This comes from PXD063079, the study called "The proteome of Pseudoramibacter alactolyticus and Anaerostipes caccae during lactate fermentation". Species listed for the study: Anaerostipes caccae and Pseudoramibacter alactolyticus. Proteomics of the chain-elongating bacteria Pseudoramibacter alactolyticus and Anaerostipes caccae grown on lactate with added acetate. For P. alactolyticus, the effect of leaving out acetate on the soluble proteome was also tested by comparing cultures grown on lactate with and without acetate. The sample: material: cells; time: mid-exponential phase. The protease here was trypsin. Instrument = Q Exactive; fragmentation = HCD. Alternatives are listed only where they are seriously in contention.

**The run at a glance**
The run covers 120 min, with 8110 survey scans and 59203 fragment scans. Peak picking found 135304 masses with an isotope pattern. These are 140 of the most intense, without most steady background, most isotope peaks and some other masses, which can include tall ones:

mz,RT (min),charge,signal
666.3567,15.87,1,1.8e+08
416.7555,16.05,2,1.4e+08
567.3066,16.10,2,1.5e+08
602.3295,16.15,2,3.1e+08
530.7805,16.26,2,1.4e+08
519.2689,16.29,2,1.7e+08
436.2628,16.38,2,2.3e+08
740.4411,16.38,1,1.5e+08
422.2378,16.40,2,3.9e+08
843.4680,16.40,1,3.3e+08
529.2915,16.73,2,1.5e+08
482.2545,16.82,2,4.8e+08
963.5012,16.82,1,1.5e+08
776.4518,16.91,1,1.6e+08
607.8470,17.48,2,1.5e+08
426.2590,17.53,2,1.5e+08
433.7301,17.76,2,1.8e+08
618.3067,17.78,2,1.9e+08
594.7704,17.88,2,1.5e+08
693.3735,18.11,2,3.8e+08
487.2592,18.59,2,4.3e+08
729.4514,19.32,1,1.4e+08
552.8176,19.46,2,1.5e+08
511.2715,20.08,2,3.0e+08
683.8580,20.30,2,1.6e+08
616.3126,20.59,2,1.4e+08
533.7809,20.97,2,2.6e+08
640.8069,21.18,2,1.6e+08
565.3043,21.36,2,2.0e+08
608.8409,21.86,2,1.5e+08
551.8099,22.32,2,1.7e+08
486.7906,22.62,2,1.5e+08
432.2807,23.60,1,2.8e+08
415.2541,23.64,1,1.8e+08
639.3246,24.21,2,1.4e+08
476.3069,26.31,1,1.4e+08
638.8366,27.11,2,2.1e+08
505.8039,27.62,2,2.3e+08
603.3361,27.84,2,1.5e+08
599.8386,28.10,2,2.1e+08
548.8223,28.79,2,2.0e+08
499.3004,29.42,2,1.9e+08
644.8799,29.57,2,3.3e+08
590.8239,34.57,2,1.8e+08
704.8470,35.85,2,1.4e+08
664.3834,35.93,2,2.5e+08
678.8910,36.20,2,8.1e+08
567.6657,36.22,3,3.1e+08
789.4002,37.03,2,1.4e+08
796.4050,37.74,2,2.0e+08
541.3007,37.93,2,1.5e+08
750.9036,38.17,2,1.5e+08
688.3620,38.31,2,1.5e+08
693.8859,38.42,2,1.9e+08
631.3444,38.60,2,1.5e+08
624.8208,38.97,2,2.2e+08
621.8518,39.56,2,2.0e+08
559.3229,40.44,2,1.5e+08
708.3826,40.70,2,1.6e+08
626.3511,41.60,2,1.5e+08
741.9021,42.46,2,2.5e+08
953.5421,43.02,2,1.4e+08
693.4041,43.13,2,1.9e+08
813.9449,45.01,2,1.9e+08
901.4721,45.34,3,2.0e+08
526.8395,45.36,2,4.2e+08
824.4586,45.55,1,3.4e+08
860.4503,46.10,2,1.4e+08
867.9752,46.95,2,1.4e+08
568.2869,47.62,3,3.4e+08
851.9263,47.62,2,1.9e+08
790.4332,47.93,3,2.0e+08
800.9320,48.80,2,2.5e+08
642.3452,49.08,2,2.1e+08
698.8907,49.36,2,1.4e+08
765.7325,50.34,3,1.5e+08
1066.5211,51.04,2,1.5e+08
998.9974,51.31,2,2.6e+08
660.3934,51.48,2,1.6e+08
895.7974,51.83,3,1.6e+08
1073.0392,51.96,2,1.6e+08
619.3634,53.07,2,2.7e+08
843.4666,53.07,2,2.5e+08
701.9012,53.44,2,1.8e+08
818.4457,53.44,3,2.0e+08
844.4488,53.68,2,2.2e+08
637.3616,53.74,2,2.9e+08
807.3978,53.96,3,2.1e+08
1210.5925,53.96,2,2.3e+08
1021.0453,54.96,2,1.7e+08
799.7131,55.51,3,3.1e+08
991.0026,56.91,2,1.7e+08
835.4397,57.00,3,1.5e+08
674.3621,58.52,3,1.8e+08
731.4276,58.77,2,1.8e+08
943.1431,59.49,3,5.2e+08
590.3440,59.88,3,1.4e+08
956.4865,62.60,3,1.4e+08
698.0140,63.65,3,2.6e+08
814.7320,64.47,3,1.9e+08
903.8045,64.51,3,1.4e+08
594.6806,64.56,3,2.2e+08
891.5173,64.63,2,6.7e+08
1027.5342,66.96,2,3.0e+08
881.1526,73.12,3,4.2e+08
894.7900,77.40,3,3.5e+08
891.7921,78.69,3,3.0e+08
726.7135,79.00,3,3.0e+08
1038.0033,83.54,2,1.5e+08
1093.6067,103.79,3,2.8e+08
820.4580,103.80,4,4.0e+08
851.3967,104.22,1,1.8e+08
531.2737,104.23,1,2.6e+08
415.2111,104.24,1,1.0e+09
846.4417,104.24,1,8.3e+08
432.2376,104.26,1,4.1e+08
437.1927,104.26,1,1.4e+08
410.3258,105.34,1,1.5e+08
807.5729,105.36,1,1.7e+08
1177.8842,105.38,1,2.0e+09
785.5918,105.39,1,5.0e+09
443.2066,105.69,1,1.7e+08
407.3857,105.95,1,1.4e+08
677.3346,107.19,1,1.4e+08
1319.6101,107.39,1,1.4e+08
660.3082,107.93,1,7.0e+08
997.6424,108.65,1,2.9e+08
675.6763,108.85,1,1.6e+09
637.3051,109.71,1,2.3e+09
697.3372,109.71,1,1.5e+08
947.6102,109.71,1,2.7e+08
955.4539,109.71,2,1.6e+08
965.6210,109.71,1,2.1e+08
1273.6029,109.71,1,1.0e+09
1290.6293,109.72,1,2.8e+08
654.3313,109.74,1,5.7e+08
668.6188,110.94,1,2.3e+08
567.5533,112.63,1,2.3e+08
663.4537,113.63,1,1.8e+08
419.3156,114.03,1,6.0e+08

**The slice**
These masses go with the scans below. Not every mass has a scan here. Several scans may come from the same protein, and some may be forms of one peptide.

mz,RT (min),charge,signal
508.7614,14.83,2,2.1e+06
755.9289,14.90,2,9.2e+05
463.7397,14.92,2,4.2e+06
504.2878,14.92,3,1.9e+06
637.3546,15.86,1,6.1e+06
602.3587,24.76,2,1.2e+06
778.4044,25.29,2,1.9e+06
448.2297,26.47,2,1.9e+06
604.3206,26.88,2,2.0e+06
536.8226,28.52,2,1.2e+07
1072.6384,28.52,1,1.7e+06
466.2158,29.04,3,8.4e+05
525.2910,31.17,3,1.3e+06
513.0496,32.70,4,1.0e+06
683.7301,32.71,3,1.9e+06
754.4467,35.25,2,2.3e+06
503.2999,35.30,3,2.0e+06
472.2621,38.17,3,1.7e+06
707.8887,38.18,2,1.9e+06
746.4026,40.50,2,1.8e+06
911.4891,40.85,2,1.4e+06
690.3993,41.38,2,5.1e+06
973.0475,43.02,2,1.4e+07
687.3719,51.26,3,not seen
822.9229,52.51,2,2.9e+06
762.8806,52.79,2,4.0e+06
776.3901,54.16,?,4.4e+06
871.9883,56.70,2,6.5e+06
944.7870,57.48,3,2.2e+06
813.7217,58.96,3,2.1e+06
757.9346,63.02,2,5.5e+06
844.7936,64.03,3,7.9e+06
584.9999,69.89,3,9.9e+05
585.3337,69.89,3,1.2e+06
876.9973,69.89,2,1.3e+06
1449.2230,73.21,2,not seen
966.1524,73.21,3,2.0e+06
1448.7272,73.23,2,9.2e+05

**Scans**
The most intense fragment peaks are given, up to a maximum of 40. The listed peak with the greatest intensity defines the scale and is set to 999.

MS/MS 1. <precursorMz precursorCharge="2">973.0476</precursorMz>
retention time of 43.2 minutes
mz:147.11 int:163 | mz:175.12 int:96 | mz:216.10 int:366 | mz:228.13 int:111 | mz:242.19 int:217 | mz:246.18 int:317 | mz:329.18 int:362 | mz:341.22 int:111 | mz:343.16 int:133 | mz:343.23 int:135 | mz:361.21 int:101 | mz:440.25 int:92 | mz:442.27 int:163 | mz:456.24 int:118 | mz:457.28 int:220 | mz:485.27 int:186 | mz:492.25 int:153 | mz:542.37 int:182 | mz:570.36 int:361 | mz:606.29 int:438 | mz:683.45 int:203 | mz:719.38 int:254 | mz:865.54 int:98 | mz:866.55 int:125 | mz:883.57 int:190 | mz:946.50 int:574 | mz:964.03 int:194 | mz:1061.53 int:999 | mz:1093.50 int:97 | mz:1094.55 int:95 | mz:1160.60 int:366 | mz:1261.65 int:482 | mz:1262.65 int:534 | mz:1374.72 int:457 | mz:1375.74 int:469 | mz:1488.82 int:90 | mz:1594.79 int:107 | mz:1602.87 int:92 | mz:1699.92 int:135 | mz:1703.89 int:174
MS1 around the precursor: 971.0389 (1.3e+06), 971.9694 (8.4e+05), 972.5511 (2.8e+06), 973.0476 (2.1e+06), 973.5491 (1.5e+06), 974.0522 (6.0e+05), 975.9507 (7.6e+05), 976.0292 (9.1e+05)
Fragment ions: nothing assigned
Candidates: no reliable match

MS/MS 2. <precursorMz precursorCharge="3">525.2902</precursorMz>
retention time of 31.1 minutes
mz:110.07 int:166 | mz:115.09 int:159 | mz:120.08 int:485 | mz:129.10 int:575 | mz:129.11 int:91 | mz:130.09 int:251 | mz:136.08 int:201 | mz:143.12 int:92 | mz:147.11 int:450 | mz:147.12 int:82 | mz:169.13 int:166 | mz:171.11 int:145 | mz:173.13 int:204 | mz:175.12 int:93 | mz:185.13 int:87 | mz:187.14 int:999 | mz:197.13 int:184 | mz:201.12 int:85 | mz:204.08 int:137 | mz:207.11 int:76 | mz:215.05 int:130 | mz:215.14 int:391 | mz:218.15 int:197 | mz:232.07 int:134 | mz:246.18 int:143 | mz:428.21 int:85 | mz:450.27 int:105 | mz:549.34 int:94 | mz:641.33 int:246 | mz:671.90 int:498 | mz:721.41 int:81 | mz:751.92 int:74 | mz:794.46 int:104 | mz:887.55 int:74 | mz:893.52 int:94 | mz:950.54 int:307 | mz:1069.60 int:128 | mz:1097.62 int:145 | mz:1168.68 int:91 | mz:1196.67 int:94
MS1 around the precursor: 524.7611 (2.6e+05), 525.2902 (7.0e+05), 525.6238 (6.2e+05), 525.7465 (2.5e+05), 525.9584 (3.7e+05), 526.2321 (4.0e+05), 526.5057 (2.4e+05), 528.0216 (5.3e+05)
Fragment ions: [(147.11, "y1"), (246.18, "y2"), (197.13, "y3²⁺"), (450.27, "y4"), (549.34, "y5"), (887.55, "y9"), (671.90, "y13²⁺"), (751.92, "y14²⁺"), (232.07, "b2"), (428.21, "b8²⁺"), (129.10, "y1-H2O"), (130.09, "y1-NH3"), (204.08, "a2"), (120.08, "F immonium")]
Candidates:
- AC[+57.0215]GIERPAAVVGFVK | 99%

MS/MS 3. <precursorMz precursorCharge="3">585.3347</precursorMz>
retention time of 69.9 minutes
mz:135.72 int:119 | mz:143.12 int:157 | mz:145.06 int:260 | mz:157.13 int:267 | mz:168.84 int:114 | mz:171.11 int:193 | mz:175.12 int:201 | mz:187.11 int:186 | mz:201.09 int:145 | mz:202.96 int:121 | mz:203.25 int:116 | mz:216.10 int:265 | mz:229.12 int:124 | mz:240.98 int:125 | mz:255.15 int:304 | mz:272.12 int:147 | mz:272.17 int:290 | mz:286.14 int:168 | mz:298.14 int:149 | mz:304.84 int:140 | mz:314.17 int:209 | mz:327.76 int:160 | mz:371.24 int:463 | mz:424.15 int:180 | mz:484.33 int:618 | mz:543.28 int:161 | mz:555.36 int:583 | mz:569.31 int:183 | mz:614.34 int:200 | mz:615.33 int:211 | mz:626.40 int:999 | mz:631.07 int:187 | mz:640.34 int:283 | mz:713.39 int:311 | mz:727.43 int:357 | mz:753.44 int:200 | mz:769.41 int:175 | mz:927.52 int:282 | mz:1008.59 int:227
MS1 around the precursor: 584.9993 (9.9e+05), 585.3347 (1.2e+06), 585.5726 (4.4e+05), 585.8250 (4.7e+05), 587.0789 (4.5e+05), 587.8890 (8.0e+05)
Fragment ions: [(175.12, "y1"), (272.17, "y2"), (371.24, "y3"), (484.33, "y4"), (555.36, "y5"), (626.40, "y6"), (927.52, "y9"), (145.06, "b2"), (216.10, "b3"), (543.28, "b6"), (713.39, "b8"), (255.15, "y2-NH3"), (143.12, "internal-VA-CO"), (171.11, "internal-VA"), (187.11, "internal-SV"), (229.12, "internal-ID"), (286.14, "internal-DVA")]
Candidates:
- SGAIDVAVIDSVAALVPR as its M+1 isotope | 99%

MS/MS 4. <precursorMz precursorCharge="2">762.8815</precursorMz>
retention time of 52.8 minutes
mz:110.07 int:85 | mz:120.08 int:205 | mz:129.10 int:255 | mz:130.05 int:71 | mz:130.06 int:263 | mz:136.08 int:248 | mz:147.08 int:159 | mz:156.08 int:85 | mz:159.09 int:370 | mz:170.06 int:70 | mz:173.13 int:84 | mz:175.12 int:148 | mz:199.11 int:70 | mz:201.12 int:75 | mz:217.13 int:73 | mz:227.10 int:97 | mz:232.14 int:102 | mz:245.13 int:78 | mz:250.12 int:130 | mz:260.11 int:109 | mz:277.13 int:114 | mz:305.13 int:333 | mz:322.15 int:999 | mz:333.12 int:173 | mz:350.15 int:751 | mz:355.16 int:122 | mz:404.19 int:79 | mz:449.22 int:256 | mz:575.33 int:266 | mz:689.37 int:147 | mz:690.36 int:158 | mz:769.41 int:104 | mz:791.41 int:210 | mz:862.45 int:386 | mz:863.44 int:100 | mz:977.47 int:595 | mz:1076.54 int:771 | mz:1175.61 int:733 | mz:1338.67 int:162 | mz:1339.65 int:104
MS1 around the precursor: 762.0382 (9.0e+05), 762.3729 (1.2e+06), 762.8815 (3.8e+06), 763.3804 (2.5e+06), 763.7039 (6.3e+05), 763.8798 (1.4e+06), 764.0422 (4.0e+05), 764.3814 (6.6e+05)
Fragment ions: [(175.12, "y1"), (232.14, "y2"), (575.33, "y5"), (690.36, "y6"), (791.41, "y7"), (862.45, "y8"), (977.47, "y9"), (1076.54, "y10"), (1175.61, "y11"), (1338.67, "y12"), (350.15, "b2"), (449.22, "b3"), (322.15, "a2"), (136.08, "Y immonium"), (159.09, "W immonium")]
Candidates:
- WYVVDATDMVLGR | 99%

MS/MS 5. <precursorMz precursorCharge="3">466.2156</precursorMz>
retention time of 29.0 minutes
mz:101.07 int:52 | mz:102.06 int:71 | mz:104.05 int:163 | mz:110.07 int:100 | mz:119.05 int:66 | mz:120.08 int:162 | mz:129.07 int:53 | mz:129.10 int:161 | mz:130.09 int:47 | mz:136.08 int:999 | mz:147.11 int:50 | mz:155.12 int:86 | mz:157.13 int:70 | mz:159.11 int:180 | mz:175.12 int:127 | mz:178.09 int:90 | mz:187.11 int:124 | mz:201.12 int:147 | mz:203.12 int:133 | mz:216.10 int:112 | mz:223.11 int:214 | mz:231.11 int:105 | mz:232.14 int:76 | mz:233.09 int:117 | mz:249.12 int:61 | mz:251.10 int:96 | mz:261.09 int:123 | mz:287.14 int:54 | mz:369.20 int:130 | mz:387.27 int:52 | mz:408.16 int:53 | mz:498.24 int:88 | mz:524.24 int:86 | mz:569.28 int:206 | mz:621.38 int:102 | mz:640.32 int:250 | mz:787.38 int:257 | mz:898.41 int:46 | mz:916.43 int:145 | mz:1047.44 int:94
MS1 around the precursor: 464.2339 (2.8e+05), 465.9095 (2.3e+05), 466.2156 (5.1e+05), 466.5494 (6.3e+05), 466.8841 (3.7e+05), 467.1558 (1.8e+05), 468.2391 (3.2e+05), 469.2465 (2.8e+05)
Fragment ions: [(175.12, "y1"), (232.14, "y2"), (369.20, "y3"), (498.24, "y4"), (569.28, "y5"), (640.32, "y6"), (787.38, "y7"), (916.43, "y8"), (524.24, "y9²⁺"), (251.10, "b2"), (898.41, "y8-H2O"), (233.09, "b2-H2O"), (223.11, "a2"), (159.11, "internal-SV-CO"), (187.11, "internal-SV"), (203.12, "internal-VM-CO"), (231.11, "internal-VM"), (261.09, "internal-ME"), (408.16, "internal-MEF"), (102.06, "E immonium"), (104.05, "M immonium"), (110.07, "H immonium"), (120.08, "F immonium"), (136.08, "Y immonium")]
Candidates:
- YSVMEFAAEHGR | 99%

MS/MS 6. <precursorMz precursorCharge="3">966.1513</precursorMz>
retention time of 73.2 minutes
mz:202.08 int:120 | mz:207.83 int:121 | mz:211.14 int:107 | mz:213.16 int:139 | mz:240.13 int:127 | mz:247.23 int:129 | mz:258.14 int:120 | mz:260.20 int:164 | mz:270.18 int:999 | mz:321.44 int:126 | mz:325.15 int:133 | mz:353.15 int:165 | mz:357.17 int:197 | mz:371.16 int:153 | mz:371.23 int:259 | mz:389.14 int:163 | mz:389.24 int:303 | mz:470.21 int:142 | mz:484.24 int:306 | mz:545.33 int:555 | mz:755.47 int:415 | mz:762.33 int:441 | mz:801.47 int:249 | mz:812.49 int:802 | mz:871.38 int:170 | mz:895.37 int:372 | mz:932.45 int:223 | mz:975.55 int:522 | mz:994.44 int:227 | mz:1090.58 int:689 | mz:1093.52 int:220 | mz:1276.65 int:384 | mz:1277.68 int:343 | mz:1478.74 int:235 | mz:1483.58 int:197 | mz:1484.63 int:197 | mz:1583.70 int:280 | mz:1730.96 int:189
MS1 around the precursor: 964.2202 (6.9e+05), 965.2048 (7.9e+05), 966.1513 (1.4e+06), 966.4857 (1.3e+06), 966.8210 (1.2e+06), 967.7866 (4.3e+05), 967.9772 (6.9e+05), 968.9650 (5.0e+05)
Fragment ions: [(260.20, "y2"), (389.24, "y3"), (545.33, "y5"), (755.47, "y7"), (812.49, "y8"), (975.55, "y9"), (1090.58, "y10"), (1276.65, "y11"), (270.18, "b3"), (371.23, "y3-H2O"), (211.14, "internal-PI"), (213.16, "internal-IV"), (371.16, "internal-PGSE"), (389.14, "internal-SWD"), (484.24, "internal-PGSEI")]
Candidates:
- GIVFPGSEIYDGLANSWDYGPIGVEIK | 90%

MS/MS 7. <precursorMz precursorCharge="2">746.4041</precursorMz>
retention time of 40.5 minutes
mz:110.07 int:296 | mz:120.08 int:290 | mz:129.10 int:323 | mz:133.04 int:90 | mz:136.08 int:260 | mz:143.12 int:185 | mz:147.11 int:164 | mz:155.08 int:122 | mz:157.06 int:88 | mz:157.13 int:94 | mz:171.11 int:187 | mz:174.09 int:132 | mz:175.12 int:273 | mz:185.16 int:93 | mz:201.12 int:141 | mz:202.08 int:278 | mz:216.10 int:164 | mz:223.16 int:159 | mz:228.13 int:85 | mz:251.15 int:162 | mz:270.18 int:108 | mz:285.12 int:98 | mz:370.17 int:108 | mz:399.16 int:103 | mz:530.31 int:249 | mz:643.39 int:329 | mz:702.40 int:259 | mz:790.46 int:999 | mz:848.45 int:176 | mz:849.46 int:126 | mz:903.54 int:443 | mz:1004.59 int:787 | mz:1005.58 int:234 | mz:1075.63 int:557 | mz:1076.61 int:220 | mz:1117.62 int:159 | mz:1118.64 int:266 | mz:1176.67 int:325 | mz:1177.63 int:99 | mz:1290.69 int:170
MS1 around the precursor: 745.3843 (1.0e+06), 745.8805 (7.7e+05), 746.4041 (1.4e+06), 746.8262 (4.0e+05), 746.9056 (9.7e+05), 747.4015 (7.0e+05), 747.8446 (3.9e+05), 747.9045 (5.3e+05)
Fragment ions: [(175.12, "y1"), (530.31, "y4"), (643.39, "y5"), (790.46, "y6"), (903.54, "y7"), (1004.59, "y8"), (1075.63, "y9"), (1176.67, "y10"), (202.08, "b2"), (399.16, "b4-H2O"), (174.09, "a2"), (216.10, "internal-NT"), (228.13, "internal-IN"), (120.08, "F immonium")]
Candidates:
- NSNTATIFINQLR | 90%

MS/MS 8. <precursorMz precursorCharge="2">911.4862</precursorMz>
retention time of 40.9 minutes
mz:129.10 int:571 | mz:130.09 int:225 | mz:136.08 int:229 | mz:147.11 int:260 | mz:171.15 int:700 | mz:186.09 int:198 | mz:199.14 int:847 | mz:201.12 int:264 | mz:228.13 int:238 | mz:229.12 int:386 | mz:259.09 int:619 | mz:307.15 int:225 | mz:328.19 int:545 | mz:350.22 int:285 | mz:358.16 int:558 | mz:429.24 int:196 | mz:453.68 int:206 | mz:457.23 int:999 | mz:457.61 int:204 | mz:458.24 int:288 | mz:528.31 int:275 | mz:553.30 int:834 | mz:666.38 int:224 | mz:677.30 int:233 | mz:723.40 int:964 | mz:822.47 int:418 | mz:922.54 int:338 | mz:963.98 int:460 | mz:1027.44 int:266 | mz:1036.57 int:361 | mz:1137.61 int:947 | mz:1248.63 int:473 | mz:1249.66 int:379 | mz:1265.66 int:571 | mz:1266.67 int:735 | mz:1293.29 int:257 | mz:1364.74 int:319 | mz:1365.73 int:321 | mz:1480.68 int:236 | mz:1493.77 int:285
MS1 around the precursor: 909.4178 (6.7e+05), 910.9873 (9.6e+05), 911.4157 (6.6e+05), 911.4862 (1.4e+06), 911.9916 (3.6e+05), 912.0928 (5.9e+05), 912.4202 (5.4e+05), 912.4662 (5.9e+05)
Fragment ions: [(147.11, "y1"), (553.30, "y5"), (666.38, "y6"), (723.40, "y7"), (822.47, "y8"), (1036.57, "y10"), (1137.61, "y11"), (1265.66, "y12"), (1364.74, "y13"), (1493.77, "y14"), (199.14, "b2"), (328.19, "b3"), (457.23, "b4"), (129.10, "y1-H2O"), (130.09, "y1-NH3"), (171.15, "a2"), (201.12, "internal-VE-CO"), (228.13, "internal-VQ"), (229.12, "internal-VE"), (259.09, "internal-EE"), (358.16, "internal-VEE"), (136.08, "Y immonium"), (1266.67, "y12+i")]
Candidates:
- VVEEVQTDVVGIGSYVK as its M+1 isotope | 99%

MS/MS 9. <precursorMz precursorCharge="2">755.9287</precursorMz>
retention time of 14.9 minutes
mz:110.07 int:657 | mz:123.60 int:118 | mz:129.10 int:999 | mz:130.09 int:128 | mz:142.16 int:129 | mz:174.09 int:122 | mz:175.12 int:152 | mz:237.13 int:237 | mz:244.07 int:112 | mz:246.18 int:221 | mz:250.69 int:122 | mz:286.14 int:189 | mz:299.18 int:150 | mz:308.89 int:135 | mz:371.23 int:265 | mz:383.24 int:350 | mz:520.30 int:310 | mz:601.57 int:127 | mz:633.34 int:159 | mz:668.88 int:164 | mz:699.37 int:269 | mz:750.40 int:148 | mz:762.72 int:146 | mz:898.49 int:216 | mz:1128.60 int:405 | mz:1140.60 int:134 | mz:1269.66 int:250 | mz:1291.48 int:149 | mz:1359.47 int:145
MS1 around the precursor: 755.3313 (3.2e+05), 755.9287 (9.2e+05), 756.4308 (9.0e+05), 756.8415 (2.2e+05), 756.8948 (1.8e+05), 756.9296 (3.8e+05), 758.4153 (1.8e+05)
Fragment ions: [(246.18, "y2"), (383.24, "y3"), (520.30, "y4"), (898.49, "y7"), (1140.60, "y9"), (1269.66, "y10"), (699.37, "y11²⁺"), (371.23, "b3"), (750.40, "b6"), (1128.60, "b9"), (633.34, "b10²⁺"), (129.10, "y1-H2O"), (130.09, "y1-NH3"), (237.13, "internal-HV"), (110.07, "H immonium")]
Candidates:
- IKELEHQIHHVK | 99%

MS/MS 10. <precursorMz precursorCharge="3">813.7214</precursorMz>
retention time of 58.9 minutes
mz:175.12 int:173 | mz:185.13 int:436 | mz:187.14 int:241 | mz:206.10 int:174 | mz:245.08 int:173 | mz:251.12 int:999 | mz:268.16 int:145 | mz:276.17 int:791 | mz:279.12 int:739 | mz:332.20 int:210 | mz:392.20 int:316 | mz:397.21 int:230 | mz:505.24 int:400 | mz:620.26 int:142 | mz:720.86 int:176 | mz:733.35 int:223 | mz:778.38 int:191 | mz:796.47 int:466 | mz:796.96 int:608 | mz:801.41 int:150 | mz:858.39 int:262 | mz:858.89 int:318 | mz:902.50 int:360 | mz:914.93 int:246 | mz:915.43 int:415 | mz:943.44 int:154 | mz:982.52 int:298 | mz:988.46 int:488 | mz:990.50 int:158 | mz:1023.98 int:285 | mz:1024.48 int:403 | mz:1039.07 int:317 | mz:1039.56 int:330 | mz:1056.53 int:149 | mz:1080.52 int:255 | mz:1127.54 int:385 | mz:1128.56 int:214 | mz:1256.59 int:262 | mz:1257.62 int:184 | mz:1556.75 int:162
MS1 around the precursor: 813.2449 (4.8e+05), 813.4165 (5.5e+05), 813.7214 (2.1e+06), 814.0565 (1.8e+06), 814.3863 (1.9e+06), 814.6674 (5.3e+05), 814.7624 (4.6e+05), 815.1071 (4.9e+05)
Fragment ions: [(175.12, "y1"), (276.17, "y2"), (505.24, "y5"), (620.26, "y6"), (733.35, "y7"), (1127.54, "y10"), (1256.59, "y11"), (720.86, "y13²⁺"), (778.38, "y14²⁺"), (858.39, "y15²⁺"), (914.93, "y16²⁺"), (988.46, "y17²⁺"), (1023.98, "y18²⁺"), (1080.52, "y19²⁺"), (279.12, "b2"), (392.20, "b3"), (1024.48, "b18²⁺"), (251.12, "a2"), (185.13, "internal-LA"), (332.20, "internal-FLA"), (858.89, "y15²⁺+i"), (915.43, "y16²⁺+i")]
Candidates:
- MFLAFLC[+57.0215]DALEHEKLDGGDTR as its M+1 isotope | 99%

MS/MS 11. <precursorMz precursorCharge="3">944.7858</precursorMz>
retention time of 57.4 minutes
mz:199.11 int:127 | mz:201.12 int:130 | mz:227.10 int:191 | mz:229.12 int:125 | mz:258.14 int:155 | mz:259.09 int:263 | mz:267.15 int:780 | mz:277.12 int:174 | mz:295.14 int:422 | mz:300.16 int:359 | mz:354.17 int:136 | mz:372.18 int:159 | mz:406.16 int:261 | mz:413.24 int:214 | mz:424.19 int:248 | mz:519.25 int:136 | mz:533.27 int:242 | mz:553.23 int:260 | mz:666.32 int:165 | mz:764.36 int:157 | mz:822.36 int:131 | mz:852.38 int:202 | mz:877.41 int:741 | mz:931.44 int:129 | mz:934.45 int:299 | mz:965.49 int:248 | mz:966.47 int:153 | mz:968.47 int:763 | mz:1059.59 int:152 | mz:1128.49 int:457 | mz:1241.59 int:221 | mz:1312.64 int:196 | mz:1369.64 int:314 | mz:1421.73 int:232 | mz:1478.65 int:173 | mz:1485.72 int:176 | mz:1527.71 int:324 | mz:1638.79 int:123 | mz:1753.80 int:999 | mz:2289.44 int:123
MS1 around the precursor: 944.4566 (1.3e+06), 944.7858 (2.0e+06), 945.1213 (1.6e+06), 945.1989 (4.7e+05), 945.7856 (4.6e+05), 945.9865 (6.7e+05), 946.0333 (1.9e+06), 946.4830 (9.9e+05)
Fragment ions: [(968.47, "y8"), (1128.49, "y9"), (1241.59, "y10"), (1312.64, "y11"), (1369.64, "y12"), (1527.71, "y14"), (764.36, "y14²⁺"), (1753.80, "y16"), (877.41, "y16²⁺"), (295.14, "b2"), (424.19, "b3"), (553.23, "b4"), (666.32, "b5"), (852.38, "b7"), (258.14, "y2-H2O"), (267.15, "a2"), (199.11, "internal-PE-CO"), (201.12, "internal-DI-CO"), (227.10, "internal-PE"), (229.12, "internal-DI"), (259.09, "internal-EE"), (277.12, "internal-FE"), (300.16, "internal-LAD"), (354.17, "internal-EEL-H2O"), (372.18, "internal-EEL"), (406.16, "internal-FEE"), (413.24, "internal-LADI"), (519.25, "internal-FEEL")]
Candidates:
- FFEELADILPEGTGALC[+57.0215]PSHEEIEK as its M+1 isotope | 99%

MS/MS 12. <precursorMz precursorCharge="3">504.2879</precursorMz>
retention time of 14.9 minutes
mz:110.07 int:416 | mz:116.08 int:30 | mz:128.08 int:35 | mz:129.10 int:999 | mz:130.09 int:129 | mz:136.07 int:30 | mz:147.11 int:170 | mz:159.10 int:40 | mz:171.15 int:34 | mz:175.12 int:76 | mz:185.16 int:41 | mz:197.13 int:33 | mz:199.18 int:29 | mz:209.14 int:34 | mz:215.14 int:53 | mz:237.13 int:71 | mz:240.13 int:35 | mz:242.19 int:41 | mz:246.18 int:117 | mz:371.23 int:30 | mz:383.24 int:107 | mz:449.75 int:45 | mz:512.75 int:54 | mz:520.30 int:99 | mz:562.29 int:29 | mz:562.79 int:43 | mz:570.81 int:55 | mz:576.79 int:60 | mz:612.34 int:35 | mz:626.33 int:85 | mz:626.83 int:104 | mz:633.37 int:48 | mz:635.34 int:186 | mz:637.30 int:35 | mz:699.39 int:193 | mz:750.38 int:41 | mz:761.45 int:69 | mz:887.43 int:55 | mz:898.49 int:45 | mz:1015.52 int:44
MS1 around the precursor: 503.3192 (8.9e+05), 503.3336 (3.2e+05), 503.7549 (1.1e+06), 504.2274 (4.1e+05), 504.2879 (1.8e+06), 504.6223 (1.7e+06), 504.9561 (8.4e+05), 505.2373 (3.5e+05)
The same neutral mass as scan 9, at another charge and at about the same time. The peaks in common include that scan's b3, y2, y3, y4, y7 and y11²⁺.
Fragment ions: [(147.11, "y1"), (246.18, "y2"), (383.24, "y3"), (520.30, "y4"), (761.45, "y6"), (898.49, "y7"), (449.75, "y7²⁺"), (570.81, "y9²⁺"), (635.34, "y10²⁺"), (699.39, "y11²⁺"), (242.19, "b2"), (371.23, "b3"), (129.10, "y1-H2O"), (130.09, "y1-NH3"), (626.33, "y10-H2O²⁺"), (626.83, "y10-NH3²⁺"), (209.14, "internal-HV-CO"), (237.13, "internal-HV"), (110.07, "H immonium")]
Candidates:
- IKELEHQIHHVK | 99%

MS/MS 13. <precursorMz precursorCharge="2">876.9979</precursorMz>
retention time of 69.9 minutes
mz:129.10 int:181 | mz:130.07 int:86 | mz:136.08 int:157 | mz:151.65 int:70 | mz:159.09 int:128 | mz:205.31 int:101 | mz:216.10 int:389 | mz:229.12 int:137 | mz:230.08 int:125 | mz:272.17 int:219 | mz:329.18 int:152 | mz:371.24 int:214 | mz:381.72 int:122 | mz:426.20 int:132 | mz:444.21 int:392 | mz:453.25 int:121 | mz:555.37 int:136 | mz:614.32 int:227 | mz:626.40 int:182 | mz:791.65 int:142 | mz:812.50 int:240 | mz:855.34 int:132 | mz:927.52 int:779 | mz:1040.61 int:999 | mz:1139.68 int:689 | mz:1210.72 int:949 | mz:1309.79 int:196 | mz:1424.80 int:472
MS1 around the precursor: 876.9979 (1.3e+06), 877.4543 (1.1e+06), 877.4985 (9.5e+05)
Fragment ions: [(272.17, "y2"), (371.24, "y3"), (555.37, "y5"), (626.40, "y6"), (812.50, "y8"), (927.52, "y9"), (1040.61, "y10"), (1139.68, "y11"), (1210.72, "y12"), (1309.79, "y13"), (1424.80, "y14"), (216.10, "b3"), (329.18, "b4"), (444.21, "b5"), (614.32, "b7"), (426.20, "b5-H2O"), (229.12, "internal-ID")]
Candidates:
- SGAIDVAVIDSVAALVPR | 99%

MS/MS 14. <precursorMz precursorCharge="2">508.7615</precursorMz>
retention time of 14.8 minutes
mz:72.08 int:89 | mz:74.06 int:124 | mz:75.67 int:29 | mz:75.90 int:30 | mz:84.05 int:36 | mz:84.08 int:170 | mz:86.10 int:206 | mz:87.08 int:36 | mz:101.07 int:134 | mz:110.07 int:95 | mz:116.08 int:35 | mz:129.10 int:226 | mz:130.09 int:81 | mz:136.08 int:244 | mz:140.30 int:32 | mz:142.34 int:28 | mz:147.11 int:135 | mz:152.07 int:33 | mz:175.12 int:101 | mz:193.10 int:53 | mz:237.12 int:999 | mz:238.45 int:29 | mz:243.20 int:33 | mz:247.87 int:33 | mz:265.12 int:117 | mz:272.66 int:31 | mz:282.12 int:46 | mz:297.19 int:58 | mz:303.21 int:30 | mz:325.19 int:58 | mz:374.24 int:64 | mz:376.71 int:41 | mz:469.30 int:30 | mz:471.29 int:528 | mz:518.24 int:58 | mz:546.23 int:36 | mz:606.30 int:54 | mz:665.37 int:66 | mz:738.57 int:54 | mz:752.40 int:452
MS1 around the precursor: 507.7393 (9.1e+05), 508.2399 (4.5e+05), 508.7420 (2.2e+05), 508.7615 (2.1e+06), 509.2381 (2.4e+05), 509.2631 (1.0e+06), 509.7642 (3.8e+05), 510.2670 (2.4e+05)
Fragment ions: [(147.11, "y1"), (374.24, "y4"), (471.29, "y5"), (665.37, "y7"), (752.40, "y8"), (376.71, "y8²⁺"), (265.12, "b2"), (546.23, "b5"), (129.10, "y1-H2O"), (130.09, "y1-NH3"), (74.06, "a1"), (237.12, "a2"), (518.24, "a5"), (282.12, "internal-SGH"), (325.19, "internal-PGGL"), (84.08, "K-NH3 immonium"), (86.10, "L/I immonium"), (110.07, "H immonium"), (136.08, "Y immonium")]
Candidates:
- TYSGHPGGLK | 99%

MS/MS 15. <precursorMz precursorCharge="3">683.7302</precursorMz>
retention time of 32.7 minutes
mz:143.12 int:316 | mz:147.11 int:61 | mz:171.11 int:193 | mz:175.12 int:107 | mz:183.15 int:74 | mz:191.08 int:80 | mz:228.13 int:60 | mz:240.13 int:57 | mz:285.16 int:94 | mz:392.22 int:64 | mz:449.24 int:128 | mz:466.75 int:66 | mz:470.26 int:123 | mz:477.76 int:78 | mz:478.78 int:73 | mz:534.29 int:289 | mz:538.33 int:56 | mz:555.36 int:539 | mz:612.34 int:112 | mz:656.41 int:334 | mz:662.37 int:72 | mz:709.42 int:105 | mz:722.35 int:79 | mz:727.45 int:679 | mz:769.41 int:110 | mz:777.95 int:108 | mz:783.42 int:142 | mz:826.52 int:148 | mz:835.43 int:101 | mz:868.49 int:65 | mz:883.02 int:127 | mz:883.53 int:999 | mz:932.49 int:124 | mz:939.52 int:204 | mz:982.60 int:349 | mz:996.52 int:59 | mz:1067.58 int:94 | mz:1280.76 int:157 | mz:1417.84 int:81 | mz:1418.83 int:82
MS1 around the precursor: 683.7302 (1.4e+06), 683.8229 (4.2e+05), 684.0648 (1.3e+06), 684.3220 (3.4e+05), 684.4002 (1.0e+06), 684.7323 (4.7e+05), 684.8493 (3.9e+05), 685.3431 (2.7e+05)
Fragment ions: [(175.12, "y1"), (555.36, "y5"), (656.41, "y6"), (727.45, "y7"), (826.52, "y8"), (883.53, "y9"), (982.60, "y10"), (1280.76, "y13"), (1417.84, "y14"), (709.42, "y14²⁺"), (777.95, "y15²⁺"), (883.02, "y17²⁺"), (171.11, "b2"), (285.16, "b3"), (769.41, "b7"), (939.52, "b9"), (470.26, "b9²⁺"), (1067.58, "b10"), (534.29, "b10²⁺"), (612.34, "b12²⁺"), (538.33, "y5-NH3"), (143.12, "a2"), (228.13, "internal-LN")]
Candidates:
- GLNPIHHGLQVGVATPVIAR | 99%

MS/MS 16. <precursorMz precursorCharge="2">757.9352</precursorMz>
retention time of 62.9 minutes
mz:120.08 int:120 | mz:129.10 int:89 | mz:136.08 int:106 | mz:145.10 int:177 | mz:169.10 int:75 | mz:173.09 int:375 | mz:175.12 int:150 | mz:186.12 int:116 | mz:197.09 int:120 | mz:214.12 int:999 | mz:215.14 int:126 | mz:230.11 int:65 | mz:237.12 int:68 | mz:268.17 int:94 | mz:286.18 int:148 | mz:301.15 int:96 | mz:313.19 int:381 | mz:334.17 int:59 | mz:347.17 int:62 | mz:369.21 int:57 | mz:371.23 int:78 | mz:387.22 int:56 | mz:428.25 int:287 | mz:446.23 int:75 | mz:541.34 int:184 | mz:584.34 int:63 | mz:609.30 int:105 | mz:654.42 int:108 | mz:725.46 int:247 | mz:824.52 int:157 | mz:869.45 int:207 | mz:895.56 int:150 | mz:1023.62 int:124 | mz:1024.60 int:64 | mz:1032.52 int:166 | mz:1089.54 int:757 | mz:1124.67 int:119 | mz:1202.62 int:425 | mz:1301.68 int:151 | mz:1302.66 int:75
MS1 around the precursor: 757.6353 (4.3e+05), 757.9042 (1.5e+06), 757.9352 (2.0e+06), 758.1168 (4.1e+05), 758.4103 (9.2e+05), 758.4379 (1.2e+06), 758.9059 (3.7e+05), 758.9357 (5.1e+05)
Fragment ions: nothing assigned
Candidates: no confident match

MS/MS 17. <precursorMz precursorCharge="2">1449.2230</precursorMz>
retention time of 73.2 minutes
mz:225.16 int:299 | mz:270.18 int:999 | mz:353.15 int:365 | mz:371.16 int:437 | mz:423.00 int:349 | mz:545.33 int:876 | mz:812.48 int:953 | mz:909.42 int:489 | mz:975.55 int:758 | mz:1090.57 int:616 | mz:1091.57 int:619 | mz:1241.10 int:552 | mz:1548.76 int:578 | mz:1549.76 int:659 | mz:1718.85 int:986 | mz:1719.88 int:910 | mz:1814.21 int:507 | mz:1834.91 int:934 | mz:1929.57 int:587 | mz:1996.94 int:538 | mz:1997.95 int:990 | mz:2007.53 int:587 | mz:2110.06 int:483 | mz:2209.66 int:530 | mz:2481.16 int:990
Relative to scan 6, the neutral mass is about 1.00 Da heavier. Recurring here: that scan's b3, y5, y8, y9 and y10.
Fragment ions: [(545.33, "y5"), (812.48, "y8"), (975.55, "y9"), (1090.57, "y10"), (1549.76, "y14"), (1719.88, "y16"), (1834.91, "y17"), (1997.95, "y18"), (2481.16, "y23"), (1241.10, "y23²⁺"), (270.18, "b3"), (909.42, "y17-NH3²⁺"), (371.16, "internal-PGSE"), (1091.57, "y10+i")]
Candidates:
- GIVFPGSEIYDGLAN[+0.9840]SWDYGPIGVEIK | 75%
- GIVFPGSEIYDGLANSWDYGPIGVEIK as its M+1 isotope | 15%
Either deamidation, or the instrument picked a heavier isotope.

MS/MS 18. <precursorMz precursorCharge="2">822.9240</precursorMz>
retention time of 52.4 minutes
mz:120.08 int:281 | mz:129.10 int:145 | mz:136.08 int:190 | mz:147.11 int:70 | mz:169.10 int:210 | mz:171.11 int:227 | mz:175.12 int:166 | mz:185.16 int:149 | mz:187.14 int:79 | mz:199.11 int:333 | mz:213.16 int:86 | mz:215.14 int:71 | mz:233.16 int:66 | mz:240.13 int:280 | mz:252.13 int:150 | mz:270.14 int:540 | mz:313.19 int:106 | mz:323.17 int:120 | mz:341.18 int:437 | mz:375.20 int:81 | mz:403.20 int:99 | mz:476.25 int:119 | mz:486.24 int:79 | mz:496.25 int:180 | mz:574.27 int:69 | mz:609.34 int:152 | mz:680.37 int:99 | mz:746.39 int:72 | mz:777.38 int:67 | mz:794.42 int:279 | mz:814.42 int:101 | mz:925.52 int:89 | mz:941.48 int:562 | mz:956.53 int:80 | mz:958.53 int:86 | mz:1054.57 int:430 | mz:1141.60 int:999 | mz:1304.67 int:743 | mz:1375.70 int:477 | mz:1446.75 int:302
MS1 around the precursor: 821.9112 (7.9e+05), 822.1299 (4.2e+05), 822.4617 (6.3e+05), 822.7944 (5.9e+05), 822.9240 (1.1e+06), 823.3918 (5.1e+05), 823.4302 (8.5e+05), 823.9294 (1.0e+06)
Fragment ions: [(175.12, "y1"), (496.25, "y4"), (609.34, "y5"), (680.37, "y6"), (794.42, "y7"), (941.48, "y8"), (1054.57, "y9"), (1141.60, "y10"), (1304.67, "y11"), (1375.70, "y12"), (1446.75, "y13"), (199.11, "b2"), (270.14, "b3"), (341.18, "b4"), (777.38, "y7-NH3"), (252.13, "b3-H2O"), (323.17, "b4-H2O"), (486.24, "b5-H2O"), (171.11, "a2"), (313.19, "a4"), (169.10, "internal-PA"), (240.13, "internal-PAA"), (375.20, "internal-LFN"), (403.20, "internal-PAAY"), (120.08, "F immonium"), (136.08, "Y immonium")]
Candidates:
- TPAAYSLFNALGYTR | 99%

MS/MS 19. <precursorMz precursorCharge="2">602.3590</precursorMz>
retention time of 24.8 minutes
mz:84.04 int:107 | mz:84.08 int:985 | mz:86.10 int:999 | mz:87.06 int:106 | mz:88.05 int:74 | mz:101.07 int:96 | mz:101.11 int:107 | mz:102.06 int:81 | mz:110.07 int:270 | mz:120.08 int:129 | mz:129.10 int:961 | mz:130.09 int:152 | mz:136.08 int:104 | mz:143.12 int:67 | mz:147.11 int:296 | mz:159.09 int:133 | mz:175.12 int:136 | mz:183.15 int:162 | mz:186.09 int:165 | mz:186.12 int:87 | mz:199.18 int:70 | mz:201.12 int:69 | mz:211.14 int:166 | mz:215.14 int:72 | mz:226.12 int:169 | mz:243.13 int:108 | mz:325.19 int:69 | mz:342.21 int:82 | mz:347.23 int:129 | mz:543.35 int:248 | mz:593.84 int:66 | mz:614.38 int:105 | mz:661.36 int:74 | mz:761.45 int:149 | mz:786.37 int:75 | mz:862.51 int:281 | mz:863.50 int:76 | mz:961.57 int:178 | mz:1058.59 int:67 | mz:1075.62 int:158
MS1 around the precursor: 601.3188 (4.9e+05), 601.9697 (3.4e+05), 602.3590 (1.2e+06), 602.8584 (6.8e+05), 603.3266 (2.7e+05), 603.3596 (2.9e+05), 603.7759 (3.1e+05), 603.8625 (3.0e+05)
Fragment ions: [(147.11, "y1"), (347.23, "y3"), (543.35, "y5"), (614.38, "y6"), (761.45, "y7"), (862.51, "y8"), (961.57, "y9"), (1075.62, "y10"), (342.21, "b3"), (661.36, "b6"), (129.10, "y1-H2O"), (130.09, "y1-NH3"), (1058.59, "y10-NH3"), (226.12, "b2-NH3"), (325.19, "b3-NH3"), (101.11, "a1"), (593.84, "parent-NH3²⁺"), (201.12, "internal-VT"), (84.08, "K-NH3 immonium"), (86.10, "L/I immonium"), (87.06, "N immonium"), (120.08, "F immonium")]
Candidates:
- KNVTFAPVSLK | 99%

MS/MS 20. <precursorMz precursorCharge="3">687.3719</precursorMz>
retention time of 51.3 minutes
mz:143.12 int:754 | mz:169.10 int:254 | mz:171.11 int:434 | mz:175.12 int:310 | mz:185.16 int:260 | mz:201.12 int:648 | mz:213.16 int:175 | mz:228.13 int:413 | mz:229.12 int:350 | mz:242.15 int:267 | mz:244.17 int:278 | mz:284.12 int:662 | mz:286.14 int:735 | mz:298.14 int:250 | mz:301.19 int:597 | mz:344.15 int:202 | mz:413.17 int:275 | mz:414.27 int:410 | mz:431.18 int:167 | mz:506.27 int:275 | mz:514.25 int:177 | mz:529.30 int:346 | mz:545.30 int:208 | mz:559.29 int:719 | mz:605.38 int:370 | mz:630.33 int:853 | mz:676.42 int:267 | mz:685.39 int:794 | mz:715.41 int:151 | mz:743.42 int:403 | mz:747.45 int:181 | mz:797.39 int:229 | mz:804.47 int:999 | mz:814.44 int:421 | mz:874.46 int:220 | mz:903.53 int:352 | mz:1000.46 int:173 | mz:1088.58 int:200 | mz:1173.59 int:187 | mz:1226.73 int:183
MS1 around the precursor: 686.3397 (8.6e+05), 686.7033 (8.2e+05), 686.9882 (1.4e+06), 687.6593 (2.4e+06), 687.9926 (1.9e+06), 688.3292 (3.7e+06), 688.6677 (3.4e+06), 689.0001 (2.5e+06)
Fragment ions: [(175.12, "y1"), (559.29, "y6"), (630.33, "y7"), (743.42, "y8"), (874.46, "y9"), (228.13, "b2")]
Candidates:
- LNLPTTFVSGGPMLAGNVGGR as its M+2 isotope | 85%
- anything else | 15%

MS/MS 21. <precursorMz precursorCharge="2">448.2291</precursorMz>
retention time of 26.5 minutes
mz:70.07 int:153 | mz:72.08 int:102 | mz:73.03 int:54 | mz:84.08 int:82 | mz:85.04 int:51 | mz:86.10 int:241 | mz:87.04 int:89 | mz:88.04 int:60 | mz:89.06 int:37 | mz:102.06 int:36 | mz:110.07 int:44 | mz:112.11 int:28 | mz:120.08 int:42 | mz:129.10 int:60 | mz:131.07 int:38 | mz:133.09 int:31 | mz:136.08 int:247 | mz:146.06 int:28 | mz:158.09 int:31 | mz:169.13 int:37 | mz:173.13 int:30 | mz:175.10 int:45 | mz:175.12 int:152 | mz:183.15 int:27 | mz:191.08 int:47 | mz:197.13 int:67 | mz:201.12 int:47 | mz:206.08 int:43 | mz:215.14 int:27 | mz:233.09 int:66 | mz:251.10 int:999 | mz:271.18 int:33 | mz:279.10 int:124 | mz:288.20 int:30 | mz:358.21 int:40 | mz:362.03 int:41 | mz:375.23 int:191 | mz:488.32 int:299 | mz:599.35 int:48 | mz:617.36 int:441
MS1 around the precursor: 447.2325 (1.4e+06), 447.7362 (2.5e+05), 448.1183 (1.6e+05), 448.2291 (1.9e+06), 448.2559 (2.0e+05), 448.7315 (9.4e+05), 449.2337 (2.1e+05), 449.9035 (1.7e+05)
Fragment ions: [(175.12, "y1"), (288.20, "y2"), (375.23, "y3"), (488.32, "y4"), (617.36, "y5"), (279.10, "b2"), (158.09, "y1-NH3"), (271.18, "y2-NH3"), (358.21, "y3-NH3"), (599.35, "y5-H2O"), (88.04, "a1"), (251.10, "a2"), (173.13, "internal-LS-CO"), (201.12, "internal-LS"), (86.10, "L/I immonium"), (102.06, "E immonium"), (136.08, "Y immonium")]
Candidates:
- DYELSLR | 99%

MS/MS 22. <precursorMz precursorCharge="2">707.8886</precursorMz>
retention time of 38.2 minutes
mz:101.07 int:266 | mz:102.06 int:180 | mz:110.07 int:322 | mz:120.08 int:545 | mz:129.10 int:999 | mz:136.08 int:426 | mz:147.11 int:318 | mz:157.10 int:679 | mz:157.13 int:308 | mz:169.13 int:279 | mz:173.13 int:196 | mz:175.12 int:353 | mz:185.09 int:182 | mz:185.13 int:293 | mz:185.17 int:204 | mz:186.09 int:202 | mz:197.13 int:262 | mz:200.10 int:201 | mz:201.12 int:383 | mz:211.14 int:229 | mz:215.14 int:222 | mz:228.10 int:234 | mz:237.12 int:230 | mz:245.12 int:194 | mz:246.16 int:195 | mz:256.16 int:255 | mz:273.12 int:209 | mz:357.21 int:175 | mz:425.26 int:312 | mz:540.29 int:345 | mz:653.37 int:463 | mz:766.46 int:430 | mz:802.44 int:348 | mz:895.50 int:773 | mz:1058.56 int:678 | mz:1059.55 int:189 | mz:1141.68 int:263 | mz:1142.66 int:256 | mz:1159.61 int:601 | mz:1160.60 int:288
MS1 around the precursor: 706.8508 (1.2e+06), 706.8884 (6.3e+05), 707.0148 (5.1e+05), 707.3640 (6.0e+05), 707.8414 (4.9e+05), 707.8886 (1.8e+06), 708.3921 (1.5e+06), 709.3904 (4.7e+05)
Fragment ions: [(175.12, "y1"), (425.26, "y3"), (540.29, "y4"), (653.37, "y5"), (766.46, "y6"), (895.50, "y7"), (1058.56, "y8"), (1159.61, "y9"), (157.10, "b2"), (256.16, "b3"), (357.21, "b4"), (129.10, "a2"), (173.13, "internal-VT-CO"), (201.12, "internal-VT"), (102.06, "E immonium"), (110.07, "H immonium"), (136.08, "Y immonium")]
Candidates:
- GVVTYEILDIHR | 99%

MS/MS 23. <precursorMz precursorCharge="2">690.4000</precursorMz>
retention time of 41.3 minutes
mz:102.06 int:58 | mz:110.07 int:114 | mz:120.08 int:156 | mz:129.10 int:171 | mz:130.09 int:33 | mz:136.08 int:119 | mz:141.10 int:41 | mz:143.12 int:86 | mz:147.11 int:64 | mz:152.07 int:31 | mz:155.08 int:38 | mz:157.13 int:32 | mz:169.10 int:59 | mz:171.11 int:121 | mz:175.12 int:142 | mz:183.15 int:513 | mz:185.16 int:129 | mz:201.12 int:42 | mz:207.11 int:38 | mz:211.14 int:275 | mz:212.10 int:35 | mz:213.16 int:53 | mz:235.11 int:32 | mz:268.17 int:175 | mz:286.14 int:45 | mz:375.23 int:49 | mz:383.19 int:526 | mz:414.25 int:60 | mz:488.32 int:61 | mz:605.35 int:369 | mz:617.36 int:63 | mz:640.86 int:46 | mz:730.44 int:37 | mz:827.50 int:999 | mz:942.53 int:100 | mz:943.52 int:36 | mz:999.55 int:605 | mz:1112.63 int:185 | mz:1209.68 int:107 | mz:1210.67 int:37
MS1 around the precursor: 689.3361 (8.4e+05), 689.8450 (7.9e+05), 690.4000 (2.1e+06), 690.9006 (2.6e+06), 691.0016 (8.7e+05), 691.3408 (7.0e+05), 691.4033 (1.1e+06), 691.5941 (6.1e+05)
Fragment ions: [(175.12, "y1"), (375.23, "y3"), (488.32, "y4"), (617.36, "y5"), (730.44, "y6"), (827.50, "y7"), (414.25, "y7²⁺"), (942.53, "y8"), (999.55, "y9"), (1112.63, "y10"), (1209.68, "y11"), (605.35, "y11²⁺"), (640.86, "y12²⁺"), (171.11, "b2"), (268.17, "b3"), (143.12, "a2"), (141.10, "internal-AP-CO"), (169.10, "internal-AP"), (183.15, "internal-PL-CO"), (201.12, "internal-TV"), (211.14, "internal-PL"), (286.14, "internal-LGD"), (383.19, "internal-PLGD"), (102.06, "E immonium")]
Candidates:
- VAPLGDPIEITVR | 99%

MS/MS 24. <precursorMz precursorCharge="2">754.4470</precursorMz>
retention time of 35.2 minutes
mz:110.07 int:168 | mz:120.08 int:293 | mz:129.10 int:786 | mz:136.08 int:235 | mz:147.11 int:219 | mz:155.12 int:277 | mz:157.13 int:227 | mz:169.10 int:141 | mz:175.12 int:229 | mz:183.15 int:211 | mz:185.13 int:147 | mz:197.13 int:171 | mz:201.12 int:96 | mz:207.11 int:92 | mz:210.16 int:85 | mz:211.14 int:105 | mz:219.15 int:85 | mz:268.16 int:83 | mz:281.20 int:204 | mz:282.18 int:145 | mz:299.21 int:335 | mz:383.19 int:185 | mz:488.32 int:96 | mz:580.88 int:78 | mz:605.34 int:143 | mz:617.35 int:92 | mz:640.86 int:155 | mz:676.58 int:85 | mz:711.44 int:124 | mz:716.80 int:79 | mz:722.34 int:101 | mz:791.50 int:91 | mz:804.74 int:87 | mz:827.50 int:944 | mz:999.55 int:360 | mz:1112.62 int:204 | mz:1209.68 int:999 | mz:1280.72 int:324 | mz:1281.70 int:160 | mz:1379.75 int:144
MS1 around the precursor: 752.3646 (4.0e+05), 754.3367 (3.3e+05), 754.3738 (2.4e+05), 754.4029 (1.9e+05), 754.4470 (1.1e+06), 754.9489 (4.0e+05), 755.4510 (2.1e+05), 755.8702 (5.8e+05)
Against scan 23, the neutral mass is about 128.09 Da heavier. Shared peaks include scan 23's y4, y5, y7, y9, y10, y11, y11²⁺ and y12²⁺. Shifted by that mass: scan 23's b2 to 299.21 (b3 here).
Fragment ions: [(175.12, "y1"), (488.32, "y4"), (617.35, "y5"), (827.50, "y7"), (999.55, "y9"), (1112.62, "y10"), (1209.68, "y11"), (605.34, "y11²⁺"), (1280.72, "y12"), (640.86, "y12²⁺"), (299.21, "b3"), (210.16, "b2-H2O"), (211.14, "b2-NH3"), (281.20, "b3-H2O"), (282.18, "b3-NH3"), (169.10, "internal-AP"), (201.12, "internal-TV"), (268.16, "internal-VAP"), (383.19, "internal-PLGD")]
Candidates:
- KVAPLGDPIEITVR | 99%

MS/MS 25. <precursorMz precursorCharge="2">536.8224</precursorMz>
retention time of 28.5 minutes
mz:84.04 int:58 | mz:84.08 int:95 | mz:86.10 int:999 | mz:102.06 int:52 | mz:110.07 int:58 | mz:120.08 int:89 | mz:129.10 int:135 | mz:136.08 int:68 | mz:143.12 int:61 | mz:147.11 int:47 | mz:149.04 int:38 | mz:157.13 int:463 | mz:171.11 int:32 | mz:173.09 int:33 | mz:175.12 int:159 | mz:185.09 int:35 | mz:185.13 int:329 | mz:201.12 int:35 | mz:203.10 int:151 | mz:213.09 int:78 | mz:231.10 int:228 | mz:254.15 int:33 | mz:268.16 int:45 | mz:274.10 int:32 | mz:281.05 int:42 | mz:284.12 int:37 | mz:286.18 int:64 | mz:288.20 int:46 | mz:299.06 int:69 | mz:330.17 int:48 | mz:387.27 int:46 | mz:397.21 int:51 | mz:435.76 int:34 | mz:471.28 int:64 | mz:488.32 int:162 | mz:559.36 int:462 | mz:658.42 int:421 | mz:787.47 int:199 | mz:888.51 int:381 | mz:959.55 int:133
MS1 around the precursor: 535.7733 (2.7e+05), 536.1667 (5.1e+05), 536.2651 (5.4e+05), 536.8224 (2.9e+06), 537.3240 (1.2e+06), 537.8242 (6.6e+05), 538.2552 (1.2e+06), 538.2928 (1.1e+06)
Fragment ions: [(175.12, "y1"), (288.20, "y2"), (387.27, "y3"), (488.32, "y4"), (559.36, "y5"), (658.42, "y6"), (787.47, "y7"), (888.51, "y8"), (959.55, "y9"), (185.13, "b2"), (286.18, "b3"), (435.76, "y8-H2O²⁺"), (471.28, "y9-H2O²⁺"), (268.16, "b3-H2O"), (397.21, "b4-H2O"), (157.13, "a2"), (143.12, "internal-VA-CO"), (171.11, "internal-VA"), (173.09, "internal-AT"), (201.12, "internal-TV"), (203.10, "internal-TE-CO"), (213.09, "internal-TE-H2O"), (231.10, "internal-TE"), (330.17, "internal-TEV"), (84.04, "E-H2O immonium"), (86.10, "L/I immonium"), (102.06, "E immonium")]
Candidates:
- LATEVATVLR | 99%

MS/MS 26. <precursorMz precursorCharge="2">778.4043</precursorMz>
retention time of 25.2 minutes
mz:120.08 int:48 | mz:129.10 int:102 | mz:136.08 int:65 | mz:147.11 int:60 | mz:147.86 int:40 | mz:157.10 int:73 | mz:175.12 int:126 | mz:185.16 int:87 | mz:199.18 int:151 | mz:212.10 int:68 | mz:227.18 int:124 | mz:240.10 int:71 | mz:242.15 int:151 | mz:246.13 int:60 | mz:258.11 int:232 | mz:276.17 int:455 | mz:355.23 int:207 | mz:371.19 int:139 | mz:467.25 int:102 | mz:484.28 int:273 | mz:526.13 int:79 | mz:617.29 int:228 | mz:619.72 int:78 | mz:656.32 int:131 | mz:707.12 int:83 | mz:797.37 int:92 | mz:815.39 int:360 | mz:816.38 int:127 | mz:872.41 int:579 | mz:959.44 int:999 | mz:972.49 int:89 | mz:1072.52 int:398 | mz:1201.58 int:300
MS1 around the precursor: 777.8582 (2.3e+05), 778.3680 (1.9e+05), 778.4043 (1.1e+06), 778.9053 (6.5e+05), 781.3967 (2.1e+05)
Fragment ions: [(175.12, "y1"), (276.17, "y2"), (617.29, "y5"), (815.39, "y7"), (872.41, "y8"), (959.44, "y9"), (1072.52, "y10"), (1201.58, "y11"), (227.18, "b2"), (355.23, "b3"), (484.28, "b4"), (797.37, "y7-H2O"), (656.32, "y12-H2O²⁺"), (467.25, "b4-NH3"), (199.18, "a2"), (240.10, "internal-QE-H2O"), (242.15, "internal-LQ"), (258.11, "internal-QE"), (371.19, "internal-LQE")]
Candidates:
- ILQELSGPTPEDTR | 99%

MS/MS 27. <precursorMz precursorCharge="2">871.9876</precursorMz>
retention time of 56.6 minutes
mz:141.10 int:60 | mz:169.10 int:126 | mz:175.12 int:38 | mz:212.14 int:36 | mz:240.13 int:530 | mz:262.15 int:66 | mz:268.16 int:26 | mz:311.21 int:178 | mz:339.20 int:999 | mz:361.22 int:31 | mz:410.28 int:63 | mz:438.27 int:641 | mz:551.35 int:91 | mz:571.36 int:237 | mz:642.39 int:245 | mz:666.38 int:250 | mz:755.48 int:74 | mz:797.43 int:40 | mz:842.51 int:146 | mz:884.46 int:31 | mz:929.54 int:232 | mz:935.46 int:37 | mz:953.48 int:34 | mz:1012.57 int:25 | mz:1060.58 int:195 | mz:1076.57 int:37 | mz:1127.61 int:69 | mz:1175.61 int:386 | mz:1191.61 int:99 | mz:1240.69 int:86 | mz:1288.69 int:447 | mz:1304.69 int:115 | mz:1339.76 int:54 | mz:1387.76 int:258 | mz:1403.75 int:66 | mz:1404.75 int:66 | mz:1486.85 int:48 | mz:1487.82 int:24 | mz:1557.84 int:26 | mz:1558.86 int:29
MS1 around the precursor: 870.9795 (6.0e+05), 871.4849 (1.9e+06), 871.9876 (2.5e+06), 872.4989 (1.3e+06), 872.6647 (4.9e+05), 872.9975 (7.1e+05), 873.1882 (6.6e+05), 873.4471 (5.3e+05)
Fragment ions: nothing assigned
Candidates: unidentified

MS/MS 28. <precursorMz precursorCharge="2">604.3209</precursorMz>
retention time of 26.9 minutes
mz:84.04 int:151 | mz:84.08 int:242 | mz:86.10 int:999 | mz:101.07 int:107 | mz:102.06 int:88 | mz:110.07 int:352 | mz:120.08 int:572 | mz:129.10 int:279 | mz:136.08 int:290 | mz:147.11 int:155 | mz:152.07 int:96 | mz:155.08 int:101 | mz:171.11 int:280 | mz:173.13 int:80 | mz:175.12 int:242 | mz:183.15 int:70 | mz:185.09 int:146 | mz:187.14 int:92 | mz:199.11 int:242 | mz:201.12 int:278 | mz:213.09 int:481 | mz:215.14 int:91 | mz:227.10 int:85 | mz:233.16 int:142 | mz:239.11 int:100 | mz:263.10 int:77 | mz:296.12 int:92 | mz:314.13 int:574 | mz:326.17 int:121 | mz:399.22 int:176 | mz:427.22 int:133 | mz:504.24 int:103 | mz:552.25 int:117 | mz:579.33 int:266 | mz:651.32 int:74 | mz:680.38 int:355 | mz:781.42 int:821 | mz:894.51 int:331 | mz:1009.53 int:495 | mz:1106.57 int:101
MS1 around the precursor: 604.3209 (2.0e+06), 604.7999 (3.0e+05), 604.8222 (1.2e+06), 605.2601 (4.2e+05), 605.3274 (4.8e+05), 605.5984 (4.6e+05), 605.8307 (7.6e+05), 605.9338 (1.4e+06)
Fragment ions: [(175.12, "y1"), (579.33, "y5"), (680.38, "y6"), (781.42, "y7"), (894.51, "y8"), (1009.53, "y9"), (199.11, "b2"), (314.13, "b3"), (427.22, "b4"), (296.12, "b3-H2O"), (171.11, "a2"), (399.22, "a4"), (185.09, "internal-PD-CO"), (187.14, "internal-IT-CO"), (213.09, "internal-PD"), (215.14, "internal-IT"), (326.17, "internal-PDI"), (86.10, "L/I immonium"), (136.08, "Y immonium")]
Candidates:
- TPDITTGYLAR | 99%

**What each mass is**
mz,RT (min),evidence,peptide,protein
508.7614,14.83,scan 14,TYSGHPGGLK,rplM
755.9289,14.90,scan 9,IKELEHQIHHVK,greA
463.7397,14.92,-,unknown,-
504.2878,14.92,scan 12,IKELEHQIHHVK,greA
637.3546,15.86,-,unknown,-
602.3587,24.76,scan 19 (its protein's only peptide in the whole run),KNVTFAPVSLK,"ABC transporter, ATP-binding protein (E6MI23) (rests on one peptide)"
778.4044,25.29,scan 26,ILQELSGPTPEDTR,3-dehydroquinate synthase (E6MHY0)
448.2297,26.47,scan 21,DYELSLR,FeoA domain protein (E6MGV2)
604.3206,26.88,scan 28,TPDITTGYLAR,ilvD
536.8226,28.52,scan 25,LATEVATVLR,rplM
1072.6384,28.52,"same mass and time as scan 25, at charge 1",LATEVATVLR,rplM
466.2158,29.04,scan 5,YSVMEFAAEHGR,3-dehydroquinate synthase (E6MHY0)
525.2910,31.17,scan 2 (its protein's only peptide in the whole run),AC[+57.0215]GIERPAAVVGFVK,Ribosomal protein L7Ae (E6MHN8) (rests on one peptide)
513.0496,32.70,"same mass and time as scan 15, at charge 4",GLNPIHHGLQVGVATPVIAR,3-dehydroquinate synthase (E6MHY0)
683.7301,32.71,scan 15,GLNPIHHGLQVGVATPVIAR,3-dehydroquinate synthase (E6MHY0)
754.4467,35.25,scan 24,KVAPLGDPIEITVR,FeoA domain protein (E6MGV2)
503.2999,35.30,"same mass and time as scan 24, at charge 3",KVAPLGDPIEITVR,FeoA domain protein (E6MGV2)
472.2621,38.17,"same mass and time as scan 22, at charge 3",GVVTYEILDIHR,greA
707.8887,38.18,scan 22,GVVTYEILDIHR,greA
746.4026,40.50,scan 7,NSNTATIFINQLR,recA
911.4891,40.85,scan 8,VVEEVQTDVVGIGSYVK as its M+1 isotope,greA
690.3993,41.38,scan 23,VAPLGDPIEITVR,FeoA domain protein (E6MGV2)
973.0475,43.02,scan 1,unknown,-
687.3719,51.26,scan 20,LNLPTTFVSGGPMLAGNVGGR as its M+2 isotope,ilvD
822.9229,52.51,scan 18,TPAAYSLFNALGYTR,ilvD
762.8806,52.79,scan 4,WYVVDATDMVLGR,rplM
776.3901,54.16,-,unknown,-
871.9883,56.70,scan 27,unknown,-
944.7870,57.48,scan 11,FFEELADILPEGTGALC[+57.0215]PSHEEIEK as its M+1 isotope,3-dehydroquinate synthase (E6MHY0)
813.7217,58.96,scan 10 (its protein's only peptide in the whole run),MFLAFLC[+57.0215]DALEHEKLDGGDTR as its M+1 isotope,glyS (rests on one peptide)
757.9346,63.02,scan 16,unknown,-
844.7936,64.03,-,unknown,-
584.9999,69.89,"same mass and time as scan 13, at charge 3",SGAIDVAVIDSVAALVPR,recA
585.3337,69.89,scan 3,SGAIDVAVIDSVAALVPR as its M+1 isotope,recA
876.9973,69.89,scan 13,SGAIDVAVIDSVAALVPR,recA
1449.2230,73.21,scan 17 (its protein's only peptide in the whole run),GIVFPGSEIYDGLAN[+0.9840]SWDYGPIGVEIK (uncertain),glyS (rests on one peptide)
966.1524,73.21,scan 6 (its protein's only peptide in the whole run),GIVFPGSEIYDGLANSWDYGPIGVEIK,glyS (rests on one peptide)
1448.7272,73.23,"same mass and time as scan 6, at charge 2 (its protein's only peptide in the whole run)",GIVFPGSEIYDGLANSWDYGPIGVEIK,glyS (rests on one peptide)

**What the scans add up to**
- Scans 3, 7 and 13: 2 peptides of Protein RecA (recA, E6MFG7). These scans cover residues 149-166 and 198-210 of its 370 residues.
- Scans 4, 14 and 25: 3 peptides of Large ribosomal subunit protein uL13 (rplM, E6MHJ1). These scans cover residues 18-40 and 79-88 of its 145 residues.
- Scans 5, 11, 15 and 26: 4 peptides of 3-dehydroquinate synthase (HMP0721_1685, E6MHY0). These scans cover residues 103-116, 292-336 and 371-382 of its 396 residues.
- Scans 6, 10 and 17: 2 peptides of Glycine--tRNA ligase (glyS, E6ME42). These scans cover residues 17-43 and 337-357 of its 461 residues.
- Scans 8, 9, 12 and 22: 3 peptides of Transcription elongation factor GreA (greA, E6MJB5). These scans cover residues 75-103 and 154-165 of its 165 residues.
- Scans 18, 20 and 28: 3 peptides of Dihydroxy-acid dehydratase (ilvD, E6MG97). These scans cover residues 7-21, 128-148 and 522-532 of its 547 residues.
- Scans 21, 23 and 24: 3 peptides of FeoA domain protein (HMP0721_1235, E6MGV2). These scans cover residues 43-63 of its 73 residues.